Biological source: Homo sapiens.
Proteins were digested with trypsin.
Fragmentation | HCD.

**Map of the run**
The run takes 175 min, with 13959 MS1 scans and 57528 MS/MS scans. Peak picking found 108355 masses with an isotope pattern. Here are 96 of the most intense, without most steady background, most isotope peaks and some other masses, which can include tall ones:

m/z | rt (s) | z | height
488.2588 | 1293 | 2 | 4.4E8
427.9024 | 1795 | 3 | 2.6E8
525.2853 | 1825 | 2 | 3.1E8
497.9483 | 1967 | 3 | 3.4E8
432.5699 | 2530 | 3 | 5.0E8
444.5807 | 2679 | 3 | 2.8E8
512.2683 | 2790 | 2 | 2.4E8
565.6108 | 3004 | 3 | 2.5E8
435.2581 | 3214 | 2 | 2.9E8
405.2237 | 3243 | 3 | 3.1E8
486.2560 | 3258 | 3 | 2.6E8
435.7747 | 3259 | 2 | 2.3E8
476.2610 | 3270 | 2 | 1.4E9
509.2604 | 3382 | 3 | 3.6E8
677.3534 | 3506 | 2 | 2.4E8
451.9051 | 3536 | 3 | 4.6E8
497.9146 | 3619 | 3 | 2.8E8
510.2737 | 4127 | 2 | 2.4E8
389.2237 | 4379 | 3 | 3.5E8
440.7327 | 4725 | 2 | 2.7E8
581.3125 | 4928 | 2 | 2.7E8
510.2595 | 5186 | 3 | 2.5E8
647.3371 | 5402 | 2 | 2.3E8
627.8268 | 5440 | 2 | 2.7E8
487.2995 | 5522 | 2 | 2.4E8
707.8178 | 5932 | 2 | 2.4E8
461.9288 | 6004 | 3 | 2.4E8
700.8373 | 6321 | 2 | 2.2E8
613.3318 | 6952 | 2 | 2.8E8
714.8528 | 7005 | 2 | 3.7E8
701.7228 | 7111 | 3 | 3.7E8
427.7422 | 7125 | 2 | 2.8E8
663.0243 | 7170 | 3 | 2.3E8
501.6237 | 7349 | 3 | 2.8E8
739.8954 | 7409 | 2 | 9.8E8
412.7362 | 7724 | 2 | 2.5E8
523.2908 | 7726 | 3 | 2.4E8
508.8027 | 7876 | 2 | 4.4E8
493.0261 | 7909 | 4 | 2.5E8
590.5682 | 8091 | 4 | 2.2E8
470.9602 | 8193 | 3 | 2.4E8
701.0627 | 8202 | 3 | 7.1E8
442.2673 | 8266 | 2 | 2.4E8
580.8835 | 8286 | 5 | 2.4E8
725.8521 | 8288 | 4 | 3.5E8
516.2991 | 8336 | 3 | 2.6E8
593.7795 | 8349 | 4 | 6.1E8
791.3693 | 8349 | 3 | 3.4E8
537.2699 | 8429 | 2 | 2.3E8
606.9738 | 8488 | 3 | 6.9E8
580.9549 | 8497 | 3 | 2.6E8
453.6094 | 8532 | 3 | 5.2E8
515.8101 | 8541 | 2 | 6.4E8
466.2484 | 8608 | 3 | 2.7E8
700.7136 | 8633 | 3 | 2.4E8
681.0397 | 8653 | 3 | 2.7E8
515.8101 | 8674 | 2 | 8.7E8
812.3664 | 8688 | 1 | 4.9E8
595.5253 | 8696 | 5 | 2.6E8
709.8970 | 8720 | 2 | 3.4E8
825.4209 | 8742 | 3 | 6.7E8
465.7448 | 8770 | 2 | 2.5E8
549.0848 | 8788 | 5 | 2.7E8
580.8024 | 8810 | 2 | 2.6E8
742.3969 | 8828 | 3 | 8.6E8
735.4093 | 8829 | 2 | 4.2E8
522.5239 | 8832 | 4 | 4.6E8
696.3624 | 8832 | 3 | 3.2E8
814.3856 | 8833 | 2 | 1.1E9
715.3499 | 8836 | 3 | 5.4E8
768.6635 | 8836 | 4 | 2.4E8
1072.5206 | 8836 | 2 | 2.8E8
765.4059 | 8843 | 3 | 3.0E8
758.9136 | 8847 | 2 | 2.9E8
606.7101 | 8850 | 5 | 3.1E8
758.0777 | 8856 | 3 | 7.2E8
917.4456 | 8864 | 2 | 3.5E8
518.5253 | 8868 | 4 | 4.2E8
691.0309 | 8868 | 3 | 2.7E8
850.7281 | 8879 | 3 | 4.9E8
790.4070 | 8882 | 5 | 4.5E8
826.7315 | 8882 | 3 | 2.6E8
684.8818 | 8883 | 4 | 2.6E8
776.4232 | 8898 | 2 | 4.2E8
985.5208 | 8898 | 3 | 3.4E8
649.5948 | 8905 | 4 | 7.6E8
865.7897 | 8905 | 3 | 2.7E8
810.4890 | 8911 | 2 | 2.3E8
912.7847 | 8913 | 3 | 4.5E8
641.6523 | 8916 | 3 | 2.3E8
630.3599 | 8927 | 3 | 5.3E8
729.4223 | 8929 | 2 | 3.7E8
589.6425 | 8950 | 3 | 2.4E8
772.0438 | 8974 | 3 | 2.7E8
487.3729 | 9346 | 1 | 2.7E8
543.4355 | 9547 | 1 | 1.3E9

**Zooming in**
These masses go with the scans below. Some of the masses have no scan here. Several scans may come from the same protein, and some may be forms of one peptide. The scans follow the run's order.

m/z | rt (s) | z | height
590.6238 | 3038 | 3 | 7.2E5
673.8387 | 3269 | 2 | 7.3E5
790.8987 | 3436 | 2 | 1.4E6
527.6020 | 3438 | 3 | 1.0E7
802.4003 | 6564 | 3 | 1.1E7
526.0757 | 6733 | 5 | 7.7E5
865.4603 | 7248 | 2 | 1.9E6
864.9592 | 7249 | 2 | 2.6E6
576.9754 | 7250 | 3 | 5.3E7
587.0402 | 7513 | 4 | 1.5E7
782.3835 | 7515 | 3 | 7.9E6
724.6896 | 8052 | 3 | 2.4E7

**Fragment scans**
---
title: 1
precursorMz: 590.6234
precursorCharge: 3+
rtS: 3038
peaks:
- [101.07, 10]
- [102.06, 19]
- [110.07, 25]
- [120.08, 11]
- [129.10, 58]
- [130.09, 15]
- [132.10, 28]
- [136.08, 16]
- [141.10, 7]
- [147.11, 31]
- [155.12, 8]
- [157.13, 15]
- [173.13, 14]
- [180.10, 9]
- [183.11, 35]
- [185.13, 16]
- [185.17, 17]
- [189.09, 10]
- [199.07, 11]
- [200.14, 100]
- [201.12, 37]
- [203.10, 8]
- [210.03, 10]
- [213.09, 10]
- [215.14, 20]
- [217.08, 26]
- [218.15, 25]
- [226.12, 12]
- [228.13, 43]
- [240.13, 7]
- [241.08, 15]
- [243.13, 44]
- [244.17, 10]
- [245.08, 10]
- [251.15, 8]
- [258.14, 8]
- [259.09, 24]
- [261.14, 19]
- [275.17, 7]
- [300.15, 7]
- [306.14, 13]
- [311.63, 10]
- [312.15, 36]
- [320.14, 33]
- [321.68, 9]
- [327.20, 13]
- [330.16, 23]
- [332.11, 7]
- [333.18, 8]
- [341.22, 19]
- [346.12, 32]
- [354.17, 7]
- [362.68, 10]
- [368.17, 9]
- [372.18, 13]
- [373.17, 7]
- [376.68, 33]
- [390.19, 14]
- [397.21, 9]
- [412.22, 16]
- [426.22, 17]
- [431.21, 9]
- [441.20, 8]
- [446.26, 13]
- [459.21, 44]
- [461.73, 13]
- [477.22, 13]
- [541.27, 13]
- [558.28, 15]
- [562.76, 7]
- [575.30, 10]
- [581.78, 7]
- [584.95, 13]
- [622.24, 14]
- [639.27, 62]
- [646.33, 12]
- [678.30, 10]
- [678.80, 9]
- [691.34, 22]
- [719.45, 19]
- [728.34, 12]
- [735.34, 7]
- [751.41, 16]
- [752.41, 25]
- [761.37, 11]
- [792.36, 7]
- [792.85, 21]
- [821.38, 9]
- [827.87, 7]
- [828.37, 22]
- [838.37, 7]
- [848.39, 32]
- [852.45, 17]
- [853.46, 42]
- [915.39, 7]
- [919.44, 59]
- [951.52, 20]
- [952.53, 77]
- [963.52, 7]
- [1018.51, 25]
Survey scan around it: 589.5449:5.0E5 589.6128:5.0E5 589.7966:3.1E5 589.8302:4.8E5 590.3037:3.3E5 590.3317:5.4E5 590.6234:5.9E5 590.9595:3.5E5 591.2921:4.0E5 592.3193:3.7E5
Ions assigned:
147.11,y1 +K
218.15,y2 +A
333.18,y3 +D
446.26,y4 +L
575.30,y5 +E
646.33,y6 +A
761.37,y7 +D
848.39,y8 +S
919.44,y9 +A
1018.51,y10 +V
821.38,y15²⁺
258.14,b2 +KE
373.17,b3 +D
639.27,b5 +EH
320.14,b5²⁺
376.68,b6²⁺ +L
426.22,b7²⁺ +V
461.73,b8²⁺ +A
562.76,b10²⁺ +SD
129.10,y1-H2O
130.09,y1-NH3
200.14,y2-H2O
201.12,y2-NH3
558.28,y5-NH3
372.18,y7-H2O²⁺
240.13,b2-H2O
622.24,b5-NH3
311.63,b5-NH3²⁺
368.17,b6-NH3²⁺
584.95,parent-NH3³⁺
300.15,int. LDA
102.06,imm(E)
110.07,imm(H)
Possible peptides:
  KEDEHLVASDAELDAK - 0.99
Source protein: Islet cell autoantigen 1-like protein (ICA1L, Q8NDH6)

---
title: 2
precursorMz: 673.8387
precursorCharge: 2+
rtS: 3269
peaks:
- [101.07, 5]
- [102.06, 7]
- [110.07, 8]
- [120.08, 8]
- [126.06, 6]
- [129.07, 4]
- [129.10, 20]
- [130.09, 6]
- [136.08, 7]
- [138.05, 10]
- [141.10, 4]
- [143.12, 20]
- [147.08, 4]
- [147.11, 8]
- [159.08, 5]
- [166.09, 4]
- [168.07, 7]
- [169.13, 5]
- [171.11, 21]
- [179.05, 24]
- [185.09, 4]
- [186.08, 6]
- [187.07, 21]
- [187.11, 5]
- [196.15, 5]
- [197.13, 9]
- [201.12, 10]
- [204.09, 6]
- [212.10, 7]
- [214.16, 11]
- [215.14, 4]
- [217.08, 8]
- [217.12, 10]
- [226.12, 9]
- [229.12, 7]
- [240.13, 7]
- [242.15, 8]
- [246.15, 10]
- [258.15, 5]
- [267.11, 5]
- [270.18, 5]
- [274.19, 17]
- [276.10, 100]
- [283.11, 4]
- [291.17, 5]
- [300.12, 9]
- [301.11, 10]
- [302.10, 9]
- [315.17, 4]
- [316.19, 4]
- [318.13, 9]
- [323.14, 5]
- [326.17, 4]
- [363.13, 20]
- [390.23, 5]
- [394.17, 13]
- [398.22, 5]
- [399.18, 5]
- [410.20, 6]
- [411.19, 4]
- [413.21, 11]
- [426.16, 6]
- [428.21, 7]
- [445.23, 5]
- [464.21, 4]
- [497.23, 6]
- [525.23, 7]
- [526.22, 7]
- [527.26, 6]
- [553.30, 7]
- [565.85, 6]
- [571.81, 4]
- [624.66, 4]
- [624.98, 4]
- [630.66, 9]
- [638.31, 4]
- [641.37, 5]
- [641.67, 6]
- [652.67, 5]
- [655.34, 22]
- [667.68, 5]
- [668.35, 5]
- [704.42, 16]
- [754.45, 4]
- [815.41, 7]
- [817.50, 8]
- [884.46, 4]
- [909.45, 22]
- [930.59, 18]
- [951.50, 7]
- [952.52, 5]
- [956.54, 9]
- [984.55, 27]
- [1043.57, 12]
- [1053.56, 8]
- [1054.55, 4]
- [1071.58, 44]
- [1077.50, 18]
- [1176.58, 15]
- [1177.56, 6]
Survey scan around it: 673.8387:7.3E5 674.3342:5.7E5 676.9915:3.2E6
Ions assigned:
179.05,y1 +C[+57.0215]
276.10,y2 +P
363.13,y3 +S
1077.50,y9
1176.58,y10 +V
638.31,y11²⁺ +V
171.11,b2 +AV
270.18,b3 +V
641.37,b6 +SQR
754.45,b7 +L
984.55,b9 +TE
1071.58,b10 +S
1053.56,b10-H2O
1054.55,b10-NH3
143.12,a2
300.12,int. TES-H2O
315.17,int. VSQ
318.13,int. TES
101.07,imm(Q)
102.06,imm(E)
Possible peptides:
  AVVSQRLTESPC[+57.0215] - 0.99
Source protein: Endoplasmin (HSP90B1, P14625)

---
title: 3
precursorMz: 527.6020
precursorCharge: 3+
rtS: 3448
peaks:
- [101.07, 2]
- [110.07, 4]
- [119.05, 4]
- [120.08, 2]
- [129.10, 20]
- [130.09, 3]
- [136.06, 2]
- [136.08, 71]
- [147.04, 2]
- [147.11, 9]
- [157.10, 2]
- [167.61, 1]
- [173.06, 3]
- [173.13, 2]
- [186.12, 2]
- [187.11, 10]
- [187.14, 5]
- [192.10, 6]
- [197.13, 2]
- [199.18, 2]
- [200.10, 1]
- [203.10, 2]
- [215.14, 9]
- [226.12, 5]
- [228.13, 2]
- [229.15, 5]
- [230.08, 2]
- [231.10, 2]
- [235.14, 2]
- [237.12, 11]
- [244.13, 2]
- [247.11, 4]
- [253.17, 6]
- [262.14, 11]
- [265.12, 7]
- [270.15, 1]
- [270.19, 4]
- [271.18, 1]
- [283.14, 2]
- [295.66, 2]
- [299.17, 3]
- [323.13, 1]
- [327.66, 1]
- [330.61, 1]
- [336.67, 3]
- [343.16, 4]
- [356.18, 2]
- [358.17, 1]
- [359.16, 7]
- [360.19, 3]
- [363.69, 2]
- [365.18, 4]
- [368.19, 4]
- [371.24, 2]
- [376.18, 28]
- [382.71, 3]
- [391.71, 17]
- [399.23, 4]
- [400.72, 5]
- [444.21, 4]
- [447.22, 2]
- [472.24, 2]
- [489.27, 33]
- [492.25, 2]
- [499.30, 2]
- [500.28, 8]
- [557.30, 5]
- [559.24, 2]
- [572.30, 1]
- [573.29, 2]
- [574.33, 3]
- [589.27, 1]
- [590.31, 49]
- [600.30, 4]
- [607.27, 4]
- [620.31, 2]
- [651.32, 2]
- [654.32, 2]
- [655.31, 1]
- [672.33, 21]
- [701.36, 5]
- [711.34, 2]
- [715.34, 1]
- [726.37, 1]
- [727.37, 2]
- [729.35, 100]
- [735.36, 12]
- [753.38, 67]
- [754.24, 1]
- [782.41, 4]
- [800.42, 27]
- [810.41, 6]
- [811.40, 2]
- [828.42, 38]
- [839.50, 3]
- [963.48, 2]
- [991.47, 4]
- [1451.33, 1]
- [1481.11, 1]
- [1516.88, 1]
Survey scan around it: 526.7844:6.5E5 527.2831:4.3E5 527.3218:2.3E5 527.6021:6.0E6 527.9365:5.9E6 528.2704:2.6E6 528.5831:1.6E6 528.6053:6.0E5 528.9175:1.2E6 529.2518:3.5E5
Ions assigned:
147.11,y1 +K
262.14,y2 +D
376.18,y3 +N
489.27,y4 +L
590.31,y5 +T
295.66,y5²⁺
753.38,y6 +Y
270.19,b2 +LR
371.24,b3 +T
186.12,b3²⁺
500.28,b4 +E
557.30,b5 +G
672.33,b6 +D
336.67,b6²⁺
729.35,b7 +G
365.18,b7²⁺
828.42,b8 +V
991.47,b9 +Y
129.10,y1-H2O
130.09,y1-NH3
244.13,y2-H2O
358.17,y3-H2O
359.16,y3-NH3
472.24,y4-NH3
572.30,y5-H2O
573.29,y5-NH3
735.36,y6-H2O
368.19,y6-H2O²⁺
253.17,b2-NH3
270.15,b5-H2O²⁺
654.32,b6-H2O
327.66,b6-H2O²⁺
711.34,b7-H2O
356.18,b7-H2O²⁺
810.41,b8-H2O
811.40,b8-NH3
701.36,a7
800.42,a8
963.48,a9
157.10,int. GV
173.06,int. GD
187.14,int. TL-CO
197.13,int. TL-H2O
203.10,int. TE-CO
215.14,int. TL
228.13,int. LN
230.08,int. ND
231.10,int. TE
237.12,int. YT-CO
247.11,int. YT-H2O
265.12,int. YT
343.16,int. LND
444.21,int. TLND
492.25,int. YTLN
136.08,imm(Y)
Possible peptides:
  LRTEGDGVYTLNDK - 0.99
Source protein: Haptoglobin (HP, P00738) (or a close relative)

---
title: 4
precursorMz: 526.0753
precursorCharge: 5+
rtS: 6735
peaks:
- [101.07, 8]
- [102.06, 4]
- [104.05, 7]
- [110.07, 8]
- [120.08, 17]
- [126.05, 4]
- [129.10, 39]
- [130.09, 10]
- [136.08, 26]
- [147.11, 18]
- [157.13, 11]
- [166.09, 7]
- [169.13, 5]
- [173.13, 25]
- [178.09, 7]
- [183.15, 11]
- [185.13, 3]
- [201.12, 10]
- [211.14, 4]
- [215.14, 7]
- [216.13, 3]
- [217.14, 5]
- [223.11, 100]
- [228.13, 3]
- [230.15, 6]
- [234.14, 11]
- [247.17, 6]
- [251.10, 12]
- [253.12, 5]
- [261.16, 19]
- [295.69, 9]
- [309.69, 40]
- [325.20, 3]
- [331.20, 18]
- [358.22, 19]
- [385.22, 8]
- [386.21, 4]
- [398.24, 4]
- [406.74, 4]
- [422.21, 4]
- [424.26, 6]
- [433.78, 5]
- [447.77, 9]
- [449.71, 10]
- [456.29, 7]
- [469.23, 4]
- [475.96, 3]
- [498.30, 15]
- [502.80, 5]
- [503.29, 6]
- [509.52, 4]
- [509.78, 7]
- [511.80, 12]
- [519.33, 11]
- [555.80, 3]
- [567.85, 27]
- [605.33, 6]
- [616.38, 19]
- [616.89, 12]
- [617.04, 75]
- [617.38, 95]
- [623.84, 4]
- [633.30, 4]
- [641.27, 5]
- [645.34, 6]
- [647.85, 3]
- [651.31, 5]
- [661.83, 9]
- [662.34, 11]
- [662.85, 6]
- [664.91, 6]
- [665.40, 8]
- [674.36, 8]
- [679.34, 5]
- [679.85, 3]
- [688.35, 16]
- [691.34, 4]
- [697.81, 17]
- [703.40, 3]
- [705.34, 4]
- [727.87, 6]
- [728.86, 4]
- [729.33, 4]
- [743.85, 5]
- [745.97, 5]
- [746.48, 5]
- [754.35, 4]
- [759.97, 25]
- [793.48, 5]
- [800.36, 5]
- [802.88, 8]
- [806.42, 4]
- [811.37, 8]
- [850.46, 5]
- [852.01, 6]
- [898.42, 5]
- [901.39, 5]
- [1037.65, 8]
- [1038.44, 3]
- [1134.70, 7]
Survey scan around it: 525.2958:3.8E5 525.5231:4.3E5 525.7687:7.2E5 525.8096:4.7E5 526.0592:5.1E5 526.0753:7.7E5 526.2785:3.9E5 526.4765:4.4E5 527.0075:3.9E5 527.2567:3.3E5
Ions assigned:
147.11,y1 +K
234.14,y2 +S
422.21,y4 +GM
901.39,y8
1038.44,y9 +H
641.27,y11²⁺ +NE
697.81,y12²⁺ +L
754.35,y13²⁺ +I
802.88,y14²⁺ +P
230.15,b2 +KT
398.24,b8²⁺
447.77,b9²⁺ +V
511.80,b10²⁺ +Q
129.10,y1-H2O
130.09,y1-NH3
216.13,y2-H2O
502.80,b10-H2O²⁺
503.29,b10-NH3²⁺
664.91,b13-NH3²⁺
101.07,imm(Q)
102.06,imm(E)
104.05,imm(M)
110.07,imm(H)
120.08,imm(F)
665.40,b13-NH3²⁺ isotope
Possible peptides:
  KTPKSPVGVQPILNEHTFC[+57.0215]AGMSK - 0.90
Source protein: Haptoglobin (HP, P00738)

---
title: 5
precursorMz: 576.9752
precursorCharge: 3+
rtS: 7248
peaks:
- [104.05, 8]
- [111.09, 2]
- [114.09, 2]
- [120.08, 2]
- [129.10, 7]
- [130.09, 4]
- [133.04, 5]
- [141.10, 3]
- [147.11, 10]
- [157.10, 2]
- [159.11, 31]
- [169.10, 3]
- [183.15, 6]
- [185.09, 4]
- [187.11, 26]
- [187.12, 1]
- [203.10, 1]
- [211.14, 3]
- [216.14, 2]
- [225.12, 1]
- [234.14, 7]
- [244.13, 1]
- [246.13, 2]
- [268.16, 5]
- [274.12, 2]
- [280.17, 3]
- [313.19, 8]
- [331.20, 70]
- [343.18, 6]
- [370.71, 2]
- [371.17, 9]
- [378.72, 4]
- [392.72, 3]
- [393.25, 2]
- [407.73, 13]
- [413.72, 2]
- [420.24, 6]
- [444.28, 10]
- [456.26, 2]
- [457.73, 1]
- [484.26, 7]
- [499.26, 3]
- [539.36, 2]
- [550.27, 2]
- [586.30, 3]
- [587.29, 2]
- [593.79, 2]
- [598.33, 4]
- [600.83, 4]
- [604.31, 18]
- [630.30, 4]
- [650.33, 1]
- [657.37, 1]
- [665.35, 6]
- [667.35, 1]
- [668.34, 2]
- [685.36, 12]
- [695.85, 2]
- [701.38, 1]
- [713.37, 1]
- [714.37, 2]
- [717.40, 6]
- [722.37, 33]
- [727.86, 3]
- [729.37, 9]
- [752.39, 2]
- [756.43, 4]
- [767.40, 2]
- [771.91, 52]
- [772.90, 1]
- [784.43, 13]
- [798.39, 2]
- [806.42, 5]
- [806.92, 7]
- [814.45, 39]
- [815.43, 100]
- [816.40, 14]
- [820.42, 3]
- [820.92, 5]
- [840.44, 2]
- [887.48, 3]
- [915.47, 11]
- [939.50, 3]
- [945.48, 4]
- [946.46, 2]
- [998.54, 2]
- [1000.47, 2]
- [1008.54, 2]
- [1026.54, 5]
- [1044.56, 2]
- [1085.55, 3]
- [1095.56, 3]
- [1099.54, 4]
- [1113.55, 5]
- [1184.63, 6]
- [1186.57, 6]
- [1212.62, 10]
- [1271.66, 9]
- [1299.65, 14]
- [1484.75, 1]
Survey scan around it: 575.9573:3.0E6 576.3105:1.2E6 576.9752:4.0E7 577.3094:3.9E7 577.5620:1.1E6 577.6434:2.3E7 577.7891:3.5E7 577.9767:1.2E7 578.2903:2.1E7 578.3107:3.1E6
Ions assigned:
147.11,y1 +K
234.14,y2 +S
331.20,y3 +P
444.28,y4 +L
604.31,y5 +C[+57.0215]
717.40,y6 +I
814.45,y7 +P
407.73,y7²⁺
945.48,y8 +M
1044.56,y9 +V
600.83,y10²⁺ +R
665.35,y11²⁺ +E
722.37,y12²⁺ +N
771.91,y13²⁺ +V
815.43,y14²⁺ +S
187.11,b2 +VS
685.36,b6
343.18,b6²⁺
784.43,b7 +V
392.72,b7²⁺
915.47,b8 +M
129.10,y1-H2O
130.09,y1-NH3
216.14,y2-H2O
313.19,y3-H2O
157.10,y3-H2O²⁺
586.30,y5-H2O
1026.54,y9-H2O
713.37,y12-H2O²⁺
806.42,y14-H2O²⁺
806.92,y14-NH3²⁺
169.10,b2-H2O
268.16,b3-H2O
667.35,b6-H2O
668.34,b6-NH3
767.40,b7-NH3
159.11,a2
657.37,a6
756.43,a7
887.48,a8
183.15,int. PI-CO
185.09,int. PS
211.14,int. PI
246.13,int. IC[+57.0215]-CO
274.12,int. IC[+57.0215]
371.17,int. PIC[+57.0215]
484.26,int. PIC[+57.0215]L
499.26,int. VNER
104.05,imm(M)
133.04,imm(C(cam))
Possible peptides:
  VSVNERVMPIC[+57.0215]LPSK - 0.99
Source protein: Haptoglobin (HP, P00738)

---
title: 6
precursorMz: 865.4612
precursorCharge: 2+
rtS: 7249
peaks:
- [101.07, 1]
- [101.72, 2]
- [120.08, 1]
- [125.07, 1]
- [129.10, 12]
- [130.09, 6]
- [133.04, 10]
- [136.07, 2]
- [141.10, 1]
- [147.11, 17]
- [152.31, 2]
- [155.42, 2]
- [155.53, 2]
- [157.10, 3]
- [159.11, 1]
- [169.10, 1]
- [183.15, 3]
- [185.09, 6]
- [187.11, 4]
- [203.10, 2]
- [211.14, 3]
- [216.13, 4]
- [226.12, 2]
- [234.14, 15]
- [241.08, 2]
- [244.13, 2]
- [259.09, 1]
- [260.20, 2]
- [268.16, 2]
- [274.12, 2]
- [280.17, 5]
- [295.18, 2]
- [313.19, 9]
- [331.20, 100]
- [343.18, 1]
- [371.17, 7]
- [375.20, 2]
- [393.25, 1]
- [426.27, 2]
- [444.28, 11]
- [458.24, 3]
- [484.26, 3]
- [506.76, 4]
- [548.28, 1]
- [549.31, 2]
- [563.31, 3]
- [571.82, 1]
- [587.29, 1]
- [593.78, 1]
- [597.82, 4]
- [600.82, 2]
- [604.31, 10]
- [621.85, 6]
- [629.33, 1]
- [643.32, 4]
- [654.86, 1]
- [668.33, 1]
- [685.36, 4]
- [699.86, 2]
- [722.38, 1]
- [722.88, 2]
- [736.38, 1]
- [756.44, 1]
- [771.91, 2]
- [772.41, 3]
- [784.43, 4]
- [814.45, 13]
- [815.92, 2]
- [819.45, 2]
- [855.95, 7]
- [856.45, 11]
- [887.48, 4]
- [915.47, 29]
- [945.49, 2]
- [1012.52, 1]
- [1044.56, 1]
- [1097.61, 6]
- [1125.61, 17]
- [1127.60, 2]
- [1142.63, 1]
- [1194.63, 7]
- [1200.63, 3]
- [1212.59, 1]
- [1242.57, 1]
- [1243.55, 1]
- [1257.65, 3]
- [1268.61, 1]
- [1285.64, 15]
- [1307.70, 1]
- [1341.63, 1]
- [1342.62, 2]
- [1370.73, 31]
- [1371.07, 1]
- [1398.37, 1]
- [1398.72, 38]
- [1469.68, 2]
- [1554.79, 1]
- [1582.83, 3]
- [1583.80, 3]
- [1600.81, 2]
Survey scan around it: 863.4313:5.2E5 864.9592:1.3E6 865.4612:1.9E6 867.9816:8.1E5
Ions assigned:
147.11,y1 +K
234.14,y2 +S
331.20,y3 +P
444.28,y4 +L
604.31,y5 +C[+57.0215]
814.45,y7 +PI
945.49,y8 +M
1044.56,y9 +V
722.38,y12²⁺ +NER
771.91,y13²⁺ +V
187.11,b2 +VS
685.36,b6
784.43,b7 +V
915.47,b8 +M
458.24,b8²⁺
1012.52,b9 +P
506.76,b9²⁺
1125.61,b10 +I
563.31,b10²⁺
1285.64,b11 +C[+57.0215]
643.32,b11²⁺
1398.72,b12 +L
699.86,b12²⁺
129.10,y1-H2O
130.09,y1-NH3
216.13,y2-H2O
313.19,y3-H2O
426.27,y4-H2O
169.10,b2-H2O
268.16,b3-H2O
668.33,b6-NH3
1268.61,b11-NH3
159.11,a2
756.44,a7
887.48,a8
1097.61,a10
1257.65,a11
1370.73,a12
855.95,parent-H2O²⁺
856.45,parent-NH3²⁺
157.10,int. PS-CO
183.15,int. PI-CO
185.09,int. PS
211.14,int. PI
274.12,int. IC[+57.0215]
371.17,int. PIC[+57.0215]
484.26,int. PIC[+57.0215]L
133.04,imm(C(cam))
722.88,y12²⁺ isotope
772.41,y13²⁺ isotope
Possible peptides:
  VSVNERVMPIC[+57.0215]LPSK isolated at M+1 - 0.99
Source protein: Haptoglobin (HP, P00738)

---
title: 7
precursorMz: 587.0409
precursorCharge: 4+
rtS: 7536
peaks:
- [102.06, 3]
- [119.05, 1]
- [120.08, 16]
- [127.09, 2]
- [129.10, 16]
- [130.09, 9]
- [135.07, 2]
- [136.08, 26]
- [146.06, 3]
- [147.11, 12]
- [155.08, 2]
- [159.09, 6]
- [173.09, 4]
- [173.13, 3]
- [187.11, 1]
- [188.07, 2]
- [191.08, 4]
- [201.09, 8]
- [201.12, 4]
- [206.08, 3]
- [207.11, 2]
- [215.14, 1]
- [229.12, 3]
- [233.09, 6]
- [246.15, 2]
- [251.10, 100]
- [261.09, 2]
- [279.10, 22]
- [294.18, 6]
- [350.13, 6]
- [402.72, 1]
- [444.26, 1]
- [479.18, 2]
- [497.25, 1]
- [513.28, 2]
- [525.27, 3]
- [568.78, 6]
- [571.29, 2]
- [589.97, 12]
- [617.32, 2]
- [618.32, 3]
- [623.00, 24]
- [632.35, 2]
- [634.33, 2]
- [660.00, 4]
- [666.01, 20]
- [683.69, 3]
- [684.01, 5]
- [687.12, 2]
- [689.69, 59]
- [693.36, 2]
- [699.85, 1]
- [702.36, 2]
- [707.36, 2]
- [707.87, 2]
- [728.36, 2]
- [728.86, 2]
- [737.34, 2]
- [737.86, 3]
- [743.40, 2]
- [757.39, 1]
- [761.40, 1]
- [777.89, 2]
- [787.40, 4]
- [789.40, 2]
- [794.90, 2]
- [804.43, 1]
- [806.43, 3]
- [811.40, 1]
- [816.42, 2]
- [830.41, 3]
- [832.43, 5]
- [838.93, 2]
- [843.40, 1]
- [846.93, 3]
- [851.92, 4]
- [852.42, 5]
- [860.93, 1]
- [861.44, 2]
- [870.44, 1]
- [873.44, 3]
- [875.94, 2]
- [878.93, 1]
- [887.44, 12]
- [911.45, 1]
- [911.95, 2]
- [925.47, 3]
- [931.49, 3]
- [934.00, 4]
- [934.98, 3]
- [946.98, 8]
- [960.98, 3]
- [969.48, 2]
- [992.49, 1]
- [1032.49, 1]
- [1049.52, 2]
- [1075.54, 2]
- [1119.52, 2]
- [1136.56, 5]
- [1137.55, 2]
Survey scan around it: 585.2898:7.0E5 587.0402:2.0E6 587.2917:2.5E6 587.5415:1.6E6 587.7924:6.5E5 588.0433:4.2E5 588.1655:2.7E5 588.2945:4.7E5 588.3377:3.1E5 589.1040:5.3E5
Ions assigned:
147.11,y1 +K
294.18,y2 +F
806.43,y7
992.49,y8 +W
1049.52,y9 +G
525.27,y9²⁺
1136.56,y10 +S
568.78,y10²⁺
618.32,y11²⁺ +V
699.85,y12²⁺ +Y
728.36,y13²⁺ +G
777.89,y14²⁺ +V
589.97,y16³⁺ +GR
934.00,y17²⁺ +V
623.00,y17³⁺
666.01,y18³⁺ +E
689.69,y19³⁺ +A
279.10,b2 +DY
350.13,b3 +A
479.18,b4 +E
969.48,b18²⁺
129.10,y1-H2O
130.09,y1-NH3
789.40,y7-NH3
1032.49,y9-NH3
1119.52,y10-NH3
846.93,y15-H2O²⁺
875.94,y16-NH3²⁺
925.47,y17-NH3²⁺
261.09,b2-H2O
251.10,a2
173.09,int. AE-CO
187.11,int. VS
201.09,int. AE
201.12,int. EV-CO
229.12,int. EV
102.06,imm(E)
120.08,imm(F)
136.08,imm(Y)
159.09,imm(W)
728.86,y13²⁺ isotope
Possible peptides:
  DYAEVGRVGYVSGWGRNANFK - 0.99
Source protein: Haptoglobin (HP, P00738)

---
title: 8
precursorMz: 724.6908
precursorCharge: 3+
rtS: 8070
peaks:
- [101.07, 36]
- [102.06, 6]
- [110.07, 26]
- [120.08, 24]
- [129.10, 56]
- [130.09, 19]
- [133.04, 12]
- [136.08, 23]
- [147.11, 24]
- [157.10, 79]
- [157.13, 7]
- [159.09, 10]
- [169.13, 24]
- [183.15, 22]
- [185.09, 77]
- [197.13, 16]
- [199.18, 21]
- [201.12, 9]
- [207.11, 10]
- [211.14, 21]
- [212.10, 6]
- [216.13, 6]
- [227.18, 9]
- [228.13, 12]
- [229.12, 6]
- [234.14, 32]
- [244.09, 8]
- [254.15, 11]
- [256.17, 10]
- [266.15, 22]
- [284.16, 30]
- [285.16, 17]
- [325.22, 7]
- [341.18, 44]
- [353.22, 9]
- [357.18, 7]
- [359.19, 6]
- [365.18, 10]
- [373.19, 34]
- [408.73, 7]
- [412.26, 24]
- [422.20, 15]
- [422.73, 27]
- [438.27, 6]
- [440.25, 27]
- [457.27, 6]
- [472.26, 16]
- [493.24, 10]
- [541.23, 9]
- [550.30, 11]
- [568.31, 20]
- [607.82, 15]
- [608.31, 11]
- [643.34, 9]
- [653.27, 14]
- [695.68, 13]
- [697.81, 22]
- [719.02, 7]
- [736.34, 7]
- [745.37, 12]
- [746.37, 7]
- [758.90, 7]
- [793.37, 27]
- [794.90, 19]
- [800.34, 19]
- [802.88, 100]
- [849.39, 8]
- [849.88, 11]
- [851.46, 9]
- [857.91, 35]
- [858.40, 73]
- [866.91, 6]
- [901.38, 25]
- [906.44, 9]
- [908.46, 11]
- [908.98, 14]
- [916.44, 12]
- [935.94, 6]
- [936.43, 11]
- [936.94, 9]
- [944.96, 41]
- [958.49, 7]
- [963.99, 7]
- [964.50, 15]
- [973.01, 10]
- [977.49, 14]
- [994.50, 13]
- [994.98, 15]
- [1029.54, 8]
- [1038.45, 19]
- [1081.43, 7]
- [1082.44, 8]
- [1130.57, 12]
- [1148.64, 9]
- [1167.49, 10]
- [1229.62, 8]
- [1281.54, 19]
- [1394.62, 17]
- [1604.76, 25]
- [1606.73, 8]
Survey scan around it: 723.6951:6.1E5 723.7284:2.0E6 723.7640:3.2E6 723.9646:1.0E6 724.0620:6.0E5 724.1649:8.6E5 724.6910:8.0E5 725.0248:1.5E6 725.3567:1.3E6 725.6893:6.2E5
Against scan 4, this peptide measures about 454.29 Da lighter. The peaks in common include scan 4's y1, y2, y8, y9, y12²⁺ and y14²⁺.
Ions assigned:
147.11,y1 +K
234.14,y2 +S
365.18,y3 +M
493.24,y5 +AG
653.27,y6 +C[+57.0215]
800.34,y7 +F
901.38,y8 +T
1038.45,y9 +H
1167.49,y10 +E
1281.54,y11 +N
1394.62,y12 +L
697.81,y12²⁺
1604.76,y14 +PI
802.88,y14²⁺
866.91,y15²⁺ +Q
916.44,y16²⁺ +V
944.96,y17²⁺ +G
994.50,y18²⁺ +V
695.68,y19³⁺ +P
185.09,b2 +SP
284.16,b3 +V
341.18,b4 +G
440.25,b5 +V
568.31,b6 +Q
129.10,y1-H2O
130.09,y1-NH3
216.13,y2-H2O
857.91,y15-H2O²⁺
858.40,y15-NH3²⁺
935.94,y17-H2O²⁺
266.15,b3-H2O
550.30,b6-H2O
157.10,a2
256.17,a3
412.26,a5
169.13,int. PV-CO
183.15,int. PI-CO
197.13,int. PV
199.18,int. IL-CO
211.14,int. PI
227.18,int. IL
228.13,int. VQ
244.09,int. NE
254.15,int. PVG
285.16,int. GVQ
353.22,int. PVGV
357.18,int. LNE
438.27,int. VQPI
101.07,imm(Q)
102.06,imm(E)
110.07,imm(H)
120.08,imm(F)
133.04,imm(C(cam))
Possible peptides:
  SPVGVQPILNEHTFC[+57.0215]AGMSK - 0.99
Source protein: Haptoglobin (HP, P00738)

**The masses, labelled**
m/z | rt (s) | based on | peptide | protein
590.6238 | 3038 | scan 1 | KEDEHLVASDAELDAK | ICA1L
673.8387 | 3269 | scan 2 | AVVSQRLTESPC[+57.0215] | HSP90B1
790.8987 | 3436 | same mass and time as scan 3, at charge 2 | LRTEGDGVYTLNDK | HP (or a close relative)
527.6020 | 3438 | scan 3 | LRTEGDGVYTLNDK | HP (or a close relative)
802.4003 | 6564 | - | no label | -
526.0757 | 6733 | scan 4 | KTPKSPVGVQPILNEHTFC[+57.0215]AGMSK | HP
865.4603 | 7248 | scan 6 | VSVNERVMPIC[+57.0215]LPSK isolated at M+1 | HP
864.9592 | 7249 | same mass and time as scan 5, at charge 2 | VSVNERVMPIC[+57.0215]LPSK | HP
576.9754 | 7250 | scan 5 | VSVNERVMPIC[+57.0215]LPSK | HP
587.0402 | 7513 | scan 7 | DYAEVGRVGYVSGWGRNANFK | HP
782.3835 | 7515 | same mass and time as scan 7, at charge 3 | DYAEVGRVGYVSGWGRNANFK | HP
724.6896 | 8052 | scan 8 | SPVGVQPILNEHTFC[+57.0215]AGMSK | HP

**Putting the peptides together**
- Scans 3, 4, 5, 6, 7 and 8: 5 peptides of Haptoglobin (HP, P00738). These scans cover residues 58-71, 256-291 and 322-345 of its 406 residues. 1 of the peptides could also come from a close relative.